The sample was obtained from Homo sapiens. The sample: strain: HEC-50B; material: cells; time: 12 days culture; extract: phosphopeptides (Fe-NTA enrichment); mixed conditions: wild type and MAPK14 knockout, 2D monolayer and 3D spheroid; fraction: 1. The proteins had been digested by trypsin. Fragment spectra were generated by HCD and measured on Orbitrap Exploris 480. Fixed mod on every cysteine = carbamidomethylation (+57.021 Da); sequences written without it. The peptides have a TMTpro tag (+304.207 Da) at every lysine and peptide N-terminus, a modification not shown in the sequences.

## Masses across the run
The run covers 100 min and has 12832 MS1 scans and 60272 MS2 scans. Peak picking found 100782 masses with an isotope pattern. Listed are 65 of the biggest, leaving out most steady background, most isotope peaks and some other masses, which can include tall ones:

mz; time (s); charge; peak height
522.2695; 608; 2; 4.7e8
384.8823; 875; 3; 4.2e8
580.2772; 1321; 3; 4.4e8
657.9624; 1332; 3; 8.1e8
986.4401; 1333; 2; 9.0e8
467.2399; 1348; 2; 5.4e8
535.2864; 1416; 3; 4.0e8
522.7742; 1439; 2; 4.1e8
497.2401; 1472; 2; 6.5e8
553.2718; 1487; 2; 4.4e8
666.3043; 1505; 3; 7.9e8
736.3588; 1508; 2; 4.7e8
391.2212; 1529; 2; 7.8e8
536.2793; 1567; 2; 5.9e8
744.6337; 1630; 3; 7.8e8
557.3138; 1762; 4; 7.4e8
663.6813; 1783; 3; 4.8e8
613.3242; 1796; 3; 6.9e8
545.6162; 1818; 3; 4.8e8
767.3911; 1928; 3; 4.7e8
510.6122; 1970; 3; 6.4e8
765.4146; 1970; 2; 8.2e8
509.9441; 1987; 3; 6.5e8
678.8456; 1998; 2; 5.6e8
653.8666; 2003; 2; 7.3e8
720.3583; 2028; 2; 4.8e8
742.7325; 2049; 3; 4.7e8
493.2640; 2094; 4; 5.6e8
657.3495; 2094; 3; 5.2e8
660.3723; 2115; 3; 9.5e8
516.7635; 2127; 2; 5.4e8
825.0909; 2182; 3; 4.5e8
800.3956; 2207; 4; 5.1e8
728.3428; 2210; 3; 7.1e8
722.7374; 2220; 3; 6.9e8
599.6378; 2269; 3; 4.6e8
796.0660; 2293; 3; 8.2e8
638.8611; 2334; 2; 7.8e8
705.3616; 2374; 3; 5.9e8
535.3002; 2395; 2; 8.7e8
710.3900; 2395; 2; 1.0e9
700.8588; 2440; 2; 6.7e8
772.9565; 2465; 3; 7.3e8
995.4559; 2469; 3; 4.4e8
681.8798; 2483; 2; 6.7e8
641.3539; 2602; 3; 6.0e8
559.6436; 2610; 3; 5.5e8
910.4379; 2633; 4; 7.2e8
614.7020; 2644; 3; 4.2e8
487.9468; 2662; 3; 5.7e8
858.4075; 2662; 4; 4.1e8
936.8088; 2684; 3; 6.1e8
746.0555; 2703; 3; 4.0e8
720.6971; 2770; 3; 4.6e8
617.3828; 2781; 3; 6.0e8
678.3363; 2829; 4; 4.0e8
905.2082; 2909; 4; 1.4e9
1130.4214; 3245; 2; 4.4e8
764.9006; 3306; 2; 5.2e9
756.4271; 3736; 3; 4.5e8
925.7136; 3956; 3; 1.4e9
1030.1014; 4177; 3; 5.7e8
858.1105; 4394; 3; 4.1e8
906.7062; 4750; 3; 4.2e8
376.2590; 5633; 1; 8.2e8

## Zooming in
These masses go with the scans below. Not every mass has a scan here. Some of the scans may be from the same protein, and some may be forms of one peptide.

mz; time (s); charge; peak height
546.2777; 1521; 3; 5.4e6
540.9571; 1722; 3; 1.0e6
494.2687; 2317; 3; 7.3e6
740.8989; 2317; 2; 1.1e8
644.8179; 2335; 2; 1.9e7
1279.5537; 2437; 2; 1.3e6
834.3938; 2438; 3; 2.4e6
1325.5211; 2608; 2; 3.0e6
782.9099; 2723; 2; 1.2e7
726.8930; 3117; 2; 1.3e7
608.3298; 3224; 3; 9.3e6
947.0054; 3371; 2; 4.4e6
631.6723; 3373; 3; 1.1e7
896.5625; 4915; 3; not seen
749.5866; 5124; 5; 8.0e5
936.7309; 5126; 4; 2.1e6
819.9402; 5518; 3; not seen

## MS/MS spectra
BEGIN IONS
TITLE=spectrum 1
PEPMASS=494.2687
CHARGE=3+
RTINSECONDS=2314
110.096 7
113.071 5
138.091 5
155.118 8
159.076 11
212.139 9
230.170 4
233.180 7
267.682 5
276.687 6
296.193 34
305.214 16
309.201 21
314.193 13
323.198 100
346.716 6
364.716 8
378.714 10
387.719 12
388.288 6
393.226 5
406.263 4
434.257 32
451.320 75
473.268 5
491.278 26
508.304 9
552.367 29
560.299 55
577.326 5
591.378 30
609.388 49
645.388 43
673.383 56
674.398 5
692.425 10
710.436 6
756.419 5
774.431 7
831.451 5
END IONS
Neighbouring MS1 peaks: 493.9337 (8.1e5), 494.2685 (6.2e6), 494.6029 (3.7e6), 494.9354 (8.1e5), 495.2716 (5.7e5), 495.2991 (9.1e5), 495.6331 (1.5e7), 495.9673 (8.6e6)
Identified fragments:
451.320  y1
552.367  y2
276.687  y2^2
609.388  y3
710.436  y4
434.257  b1
491.278  b2
267.682  y2-H2O^2
591.378  y3-H2O
296.193  y3-H2O^2
692.425  y4-H2O
346.716  y4-H2O^2
473.268  b2-H2O
560.299  b3-H3PO4
673.383  b4-H3PO4
774.431  b5-H3PO4
831.451  b6-H3PO4
406.263  a1
159.076  TG internal
305.214  intact tag
First choice: EGS[Phospho]LTGTK
Confidence: confident

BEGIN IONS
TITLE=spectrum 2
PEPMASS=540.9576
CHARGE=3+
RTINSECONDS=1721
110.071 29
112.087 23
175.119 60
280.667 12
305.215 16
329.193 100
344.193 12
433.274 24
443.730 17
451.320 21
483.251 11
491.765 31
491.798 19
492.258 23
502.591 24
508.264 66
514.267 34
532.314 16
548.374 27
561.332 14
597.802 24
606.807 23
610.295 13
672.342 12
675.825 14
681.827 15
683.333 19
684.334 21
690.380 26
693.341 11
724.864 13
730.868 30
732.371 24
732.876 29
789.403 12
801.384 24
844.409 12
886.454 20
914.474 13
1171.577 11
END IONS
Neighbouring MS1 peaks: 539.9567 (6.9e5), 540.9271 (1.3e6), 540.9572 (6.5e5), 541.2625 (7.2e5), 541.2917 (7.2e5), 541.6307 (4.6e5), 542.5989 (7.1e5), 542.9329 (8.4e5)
Identified fragments:
175.119  y1
280.667  y4^2
433.274  b1
561.332  b2
690.380  b3
672.342  y5-NH3
801.384  y6-NH3
112.087  immonium R-NH3
305.215  intact tag
First choice: QQELEEQTRR
Confidence: confident

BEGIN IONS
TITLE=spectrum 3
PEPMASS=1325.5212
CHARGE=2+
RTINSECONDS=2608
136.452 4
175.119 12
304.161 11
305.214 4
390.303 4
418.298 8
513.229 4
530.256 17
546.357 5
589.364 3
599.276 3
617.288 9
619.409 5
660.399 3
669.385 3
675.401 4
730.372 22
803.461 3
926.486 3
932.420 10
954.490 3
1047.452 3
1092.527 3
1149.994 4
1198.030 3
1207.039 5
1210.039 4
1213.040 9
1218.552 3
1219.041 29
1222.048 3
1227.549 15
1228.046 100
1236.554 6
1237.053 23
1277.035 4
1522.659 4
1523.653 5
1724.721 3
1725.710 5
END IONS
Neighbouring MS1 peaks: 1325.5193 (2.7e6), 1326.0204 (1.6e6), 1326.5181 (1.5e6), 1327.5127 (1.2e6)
Identified fragments: -
First choice: no confident match

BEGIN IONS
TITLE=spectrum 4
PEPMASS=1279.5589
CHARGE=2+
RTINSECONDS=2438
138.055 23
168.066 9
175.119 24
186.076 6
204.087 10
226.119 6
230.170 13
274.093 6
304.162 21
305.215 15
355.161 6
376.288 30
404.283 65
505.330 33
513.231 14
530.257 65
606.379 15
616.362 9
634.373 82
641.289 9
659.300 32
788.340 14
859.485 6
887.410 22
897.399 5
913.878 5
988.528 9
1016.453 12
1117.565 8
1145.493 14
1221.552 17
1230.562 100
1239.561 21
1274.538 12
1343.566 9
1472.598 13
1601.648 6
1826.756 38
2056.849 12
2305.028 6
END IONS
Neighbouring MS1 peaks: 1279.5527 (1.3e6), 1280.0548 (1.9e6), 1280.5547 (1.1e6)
Identified fragments:
175.119  y1
304.162  y2
530.257  y4
659.300  y5
788.340  y6
887.410  y7
1016.453  y8
1145.493  y9
1274.538  y10
404.283  b1
505.330  b2
634.373  b3
859.485  b5
988.528  b6
1117.565  b7
513.231  y4-NH3
641.289  y5-H2O
1343.566  y11-H3PO4
1472.598  y12-H3PO4
1601.648  y13-H3PO4
1826.756  y15-H3PO4
913.878  y15-H3PO4^2
2056.849  y17-H3PO4
616.362  b3-H2O
376.288  a1
606.379  a3
1230.562  parent-H3PO4^2
226.119  PQ internal
355.161  EPQ internal
305.215  intact tag
First choice: VTEPQEES[Phospho]EEEVEEPEER
Confidence: confident

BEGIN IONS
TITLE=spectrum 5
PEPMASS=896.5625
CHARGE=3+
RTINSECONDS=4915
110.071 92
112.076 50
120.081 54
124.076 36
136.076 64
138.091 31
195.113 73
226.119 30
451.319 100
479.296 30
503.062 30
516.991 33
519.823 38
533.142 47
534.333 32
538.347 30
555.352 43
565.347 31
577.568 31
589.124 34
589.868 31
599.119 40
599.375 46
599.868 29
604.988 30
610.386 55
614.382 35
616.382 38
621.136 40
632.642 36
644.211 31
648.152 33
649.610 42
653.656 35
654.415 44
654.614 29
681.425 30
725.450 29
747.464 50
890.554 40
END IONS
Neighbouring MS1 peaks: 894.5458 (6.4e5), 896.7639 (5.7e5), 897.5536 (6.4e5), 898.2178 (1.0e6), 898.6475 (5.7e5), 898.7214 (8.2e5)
Identified fragments: -
First choice: none found

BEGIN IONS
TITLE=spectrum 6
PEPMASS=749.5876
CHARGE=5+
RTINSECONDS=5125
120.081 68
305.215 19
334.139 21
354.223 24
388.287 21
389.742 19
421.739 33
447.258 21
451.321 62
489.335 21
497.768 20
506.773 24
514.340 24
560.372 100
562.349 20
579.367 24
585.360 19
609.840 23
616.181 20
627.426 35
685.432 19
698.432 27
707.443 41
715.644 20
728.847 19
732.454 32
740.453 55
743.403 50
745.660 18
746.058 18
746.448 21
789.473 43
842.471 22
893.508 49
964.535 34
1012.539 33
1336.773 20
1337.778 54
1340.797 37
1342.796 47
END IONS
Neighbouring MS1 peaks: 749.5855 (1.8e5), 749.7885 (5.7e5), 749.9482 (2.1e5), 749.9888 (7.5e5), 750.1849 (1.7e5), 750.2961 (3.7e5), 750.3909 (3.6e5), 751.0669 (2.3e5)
Identified fragments:
451.321  y1
746.448  y4
447.258  y5^2
609.840  y8^2
489.335  b2
560.372  b3
707.443  b4
893.508  b6
964.535  b7
334.139  FAD internal
120.081  immonium F
305.215  intact tag
First choice: LAAFADALEFADEEKES[Phospho]PVEFTGHK
Confidence: leaning
Alternatives: LAAFADALEFADEEKESPVEFT[Phospho]GHK [doubtful]

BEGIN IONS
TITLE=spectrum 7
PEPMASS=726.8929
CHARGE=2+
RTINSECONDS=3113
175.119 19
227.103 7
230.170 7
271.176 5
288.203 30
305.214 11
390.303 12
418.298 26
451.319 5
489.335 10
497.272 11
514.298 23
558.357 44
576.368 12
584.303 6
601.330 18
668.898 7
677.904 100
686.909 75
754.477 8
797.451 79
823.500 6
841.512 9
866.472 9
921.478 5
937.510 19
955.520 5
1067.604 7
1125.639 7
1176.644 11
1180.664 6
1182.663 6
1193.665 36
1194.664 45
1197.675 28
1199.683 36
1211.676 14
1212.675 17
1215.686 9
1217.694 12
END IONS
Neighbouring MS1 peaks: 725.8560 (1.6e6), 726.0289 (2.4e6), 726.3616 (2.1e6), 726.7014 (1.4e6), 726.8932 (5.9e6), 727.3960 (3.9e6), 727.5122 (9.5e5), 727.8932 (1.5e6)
Identified fragments:
175.119  y1
288.203  y2
514.298  y4
601.330  y5
797.451  y7
418.298  b1
489.335  b2
271.176  y2-NH3
497.272  y4-NH3
584.303  y5-NH3
866.472  y8-H3PO4
937.510  y9-H3PO4
558.357  b3-H3PO4
754.477  b5-H3PO4
841.512  b6-H3PO4
921.478  b6-H2O
1067.604  b8-H3PO4
390.303  a1
677.904  parent-H3PO4^2
227.103  PE internal
305.214  intact tag
First choice: LAS[Phospho]PVSPELR
Confidence: confident

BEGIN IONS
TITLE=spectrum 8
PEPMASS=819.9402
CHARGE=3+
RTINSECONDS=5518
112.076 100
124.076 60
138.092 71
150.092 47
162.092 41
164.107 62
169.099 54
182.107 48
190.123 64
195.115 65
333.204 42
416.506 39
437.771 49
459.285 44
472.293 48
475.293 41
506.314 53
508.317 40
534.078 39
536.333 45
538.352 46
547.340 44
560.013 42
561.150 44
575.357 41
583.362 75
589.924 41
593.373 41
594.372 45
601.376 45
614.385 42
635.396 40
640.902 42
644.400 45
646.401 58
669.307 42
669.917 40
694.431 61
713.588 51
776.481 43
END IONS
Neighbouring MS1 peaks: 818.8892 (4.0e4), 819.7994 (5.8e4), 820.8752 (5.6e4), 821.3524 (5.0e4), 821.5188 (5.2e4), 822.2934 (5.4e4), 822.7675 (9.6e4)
Identified fragments: -
First choice: no reliable match

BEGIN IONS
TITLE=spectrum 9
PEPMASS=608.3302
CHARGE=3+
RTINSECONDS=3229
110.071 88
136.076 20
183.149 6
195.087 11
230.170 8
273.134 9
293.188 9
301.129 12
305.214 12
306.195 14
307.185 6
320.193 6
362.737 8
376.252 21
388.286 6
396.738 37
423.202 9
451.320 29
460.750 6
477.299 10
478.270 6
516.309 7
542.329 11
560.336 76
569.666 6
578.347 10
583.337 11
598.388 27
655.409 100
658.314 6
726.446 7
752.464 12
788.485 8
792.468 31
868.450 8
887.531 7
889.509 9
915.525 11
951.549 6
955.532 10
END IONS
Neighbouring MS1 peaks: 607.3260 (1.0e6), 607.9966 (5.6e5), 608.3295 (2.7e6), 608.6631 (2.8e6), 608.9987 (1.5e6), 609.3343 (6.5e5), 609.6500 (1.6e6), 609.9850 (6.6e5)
Identified fragments:
451.320  y1
598.388  y2
655.409  y3
792.468  y4
396.738  y4^2
955.532  y5
478.270  y5^2
583.337  y7^2
376.252  b1
477.299  b2
658.314  b3
868.450  b5
560.336  b3-H3PO4
195.087  HG internal
273.134  YH-CO internal
301.129  YH internal
110.071  immonium H
136.076  immonium Y
305.214  intact tag
First choice: ATT[Phospho]PLYHGFK
Confidence: confident

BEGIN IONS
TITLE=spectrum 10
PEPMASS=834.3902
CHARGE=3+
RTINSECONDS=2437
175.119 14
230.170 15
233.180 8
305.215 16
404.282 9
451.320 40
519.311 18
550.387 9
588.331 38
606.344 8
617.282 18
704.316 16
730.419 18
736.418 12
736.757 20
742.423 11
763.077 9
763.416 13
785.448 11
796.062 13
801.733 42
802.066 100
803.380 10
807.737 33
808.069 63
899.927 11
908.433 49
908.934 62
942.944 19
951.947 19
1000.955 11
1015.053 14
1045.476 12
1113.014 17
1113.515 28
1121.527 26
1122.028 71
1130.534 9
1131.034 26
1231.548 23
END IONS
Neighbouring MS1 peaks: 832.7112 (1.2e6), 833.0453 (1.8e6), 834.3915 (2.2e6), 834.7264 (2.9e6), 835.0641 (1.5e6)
Identified fragments:
175.119  y1
617.282  y5
704.316  y6
803.380  y7
1045.476  y9
1231.548  y11
908.433  y16^2
404.282  b1
519.311  b2
942.944  b14^2
899.927  y16-NH3^2
588.331  b3-H3PO4
801.733  parent-H3PO4^3
305.215  intact tag
802.066  parent-H3PO4^3 isotope
908.934  y16^2 isotope
First choice: VDS[Phospho]PTMVRGENQVSPCQGR
Confidence: confident

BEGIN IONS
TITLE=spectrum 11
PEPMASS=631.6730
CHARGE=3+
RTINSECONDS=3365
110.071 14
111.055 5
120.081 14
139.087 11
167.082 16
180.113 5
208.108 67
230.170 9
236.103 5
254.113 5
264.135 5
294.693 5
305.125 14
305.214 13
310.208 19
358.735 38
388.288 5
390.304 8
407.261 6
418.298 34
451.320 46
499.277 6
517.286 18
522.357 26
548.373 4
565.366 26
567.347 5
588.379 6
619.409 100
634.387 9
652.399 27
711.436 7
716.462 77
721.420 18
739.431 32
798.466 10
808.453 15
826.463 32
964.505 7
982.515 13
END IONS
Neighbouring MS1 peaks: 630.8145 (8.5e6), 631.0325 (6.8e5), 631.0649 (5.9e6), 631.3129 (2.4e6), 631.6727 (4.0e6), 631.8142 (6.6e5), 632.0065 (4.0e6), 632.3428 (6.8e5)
Identified fragments:
451.320  y1
522.357  y2
619.409  y3
310.208  y3^2
716.462  y4
358.735  y4^2
407.261  y5^2
418.298  b1
565.366  b2
652.399  b3
739.431  b4
826.463  b5
634.387  b3-H2O
721.420  b4-H2O
808.453  b5-H2O
982.515  b7-H3PO4
390.304  a1
711.436  a4
798.466  a5
120.081  immonium F
305.214  intact tag
First choice: LFSSSSS[Phospho]PPPAK
Confidence: fairly confident
Alternatives: LFSSSS[Phospho]SPPPAK [doubtful]

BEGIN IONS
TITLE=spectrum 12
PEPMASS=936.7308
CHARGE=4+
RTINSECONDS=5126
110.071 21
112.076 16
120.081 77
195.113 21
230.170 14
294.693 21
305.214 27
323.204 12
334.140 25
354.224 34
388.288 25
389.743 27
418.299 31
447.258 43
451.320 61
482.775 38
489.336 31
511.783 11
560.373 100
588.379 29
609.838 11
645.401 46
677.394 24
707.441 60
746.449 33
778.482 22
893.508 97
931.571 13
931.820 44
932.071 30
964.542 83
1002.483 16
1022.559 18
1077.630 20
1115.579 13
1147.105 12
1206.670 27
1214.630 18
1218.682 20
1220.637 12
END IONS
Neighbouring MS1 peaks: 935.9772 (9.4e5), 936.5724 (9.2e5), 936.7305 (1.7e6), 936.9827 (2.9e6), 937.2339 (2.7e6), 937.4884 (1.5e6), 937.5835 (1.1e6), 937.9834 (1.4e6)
Identified fragments:
451.320  y1
588.379  y2
294.693  y2^2
645.401  y3
323.204  y3^2
746.449  y4
447.258  y5^2
1022.559  y6
511.783  y6^2
1218.682  y8
609.838  y8^2
418.299  b1
489.336  b2
560.373  b3
707.441  b4
778.482  b5
893.508  b6
964.542  b7
1077.630  b8
1206.670  b9
1147.105  y15-H3PO4^2
1220.637  y16-H3PO4^2
1214.630  b17-H3PO4^2
334.140  FAD internal
110.071  immonium H
120.081  immonium F
305.214  intact tag
First choice: LAAFADALEFADEEKES[Phospho]PVEFTGHK
Confidence: confident

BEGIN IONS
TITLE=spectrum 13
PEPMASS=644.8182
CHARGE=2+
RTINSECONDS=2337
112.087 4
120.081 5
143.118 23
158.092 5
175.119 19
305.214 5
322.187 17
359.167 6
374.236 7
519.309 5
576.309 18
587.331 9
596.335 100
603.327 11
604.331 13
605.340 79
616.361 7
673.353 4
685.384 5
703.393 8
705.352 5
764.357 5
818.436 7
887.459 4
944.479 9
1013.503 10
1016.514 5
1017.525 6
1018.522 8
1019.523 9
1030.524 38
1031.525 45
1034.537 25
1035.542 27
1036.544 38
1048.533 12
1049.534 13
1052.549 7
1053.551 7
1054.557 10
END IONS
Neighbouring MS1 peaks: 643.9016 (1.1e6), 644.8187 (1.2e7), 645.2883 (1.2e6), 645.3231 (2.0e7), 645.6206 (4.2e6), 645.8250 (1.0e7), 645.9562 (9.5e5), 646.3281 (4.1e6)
Identified fragments:
175.119  y1
603.327  y5
519.309  b2
158.092  y1-NH3
685.384  b4-H3PO4
112.087  immonium R-NH3
305.214  intact tag
First choice: VDS[Phospho]PMLSR
Confidence: leaning
Alternatives: VDS[Phospho]PTMVR [doubtful]

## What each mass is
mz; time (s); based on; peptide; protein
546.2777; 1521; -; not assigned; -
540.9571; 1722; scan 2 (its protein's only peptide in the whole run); QQELEEQTRR; MSN (rests on one peptide)
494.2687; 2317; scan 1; EGS[Phospho]LTGTK; ARFGEF1
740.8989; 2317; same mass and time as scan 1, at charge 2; EGS[Phospho]LTGTK; ARFGEF1
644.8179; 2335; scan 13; VDS[Phospho]PMLSR (uncertain); -
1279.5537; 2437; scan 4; VTEPQEES[Phospho]EEEVEEPEER; G3BP1
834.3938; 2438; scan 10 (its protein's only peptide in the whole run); VDS[Phospho]PTMVRGENQVSPCQGR; SLC14A1 (rests on one peptide)
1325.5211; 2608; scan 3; not assigned; -
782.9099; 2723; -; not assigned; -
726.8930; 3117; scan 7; LAS[Phospho]PVSPELR; UBR4
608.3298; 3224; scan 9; ATT[Phospho]PLYHGFK; UBR4
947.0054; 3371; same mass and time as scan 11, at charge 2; LFSSSSS[Phospho]PPPAK (site uncertain); MAPK8IP3
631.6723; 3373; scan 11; LFSSSSS[Phospho]PPPAK (site uncertain); MAPK8IP3
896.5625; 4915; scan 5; not assigned; -
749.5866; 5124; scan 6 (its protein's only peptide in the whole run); LAAFADALEFADEEKES[Phospho]PVEFTGHK (site uncertain); NOL9 (rests on one peptide)
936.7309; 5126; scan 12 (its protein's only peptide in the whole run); LAAFADALEFADEEKES[Phospho]PVEFTGHK; NOL9 (rests on one peptide)
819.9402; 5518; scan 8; not assigned; -

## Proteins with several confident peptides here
- Scans 7 and 9: 2 peptides of E3 ubiquitin-protein ligase UBR4 (UBR4, Q5T4S7). These scans cover residues 176-185 and 903-912 of its 5183 residues.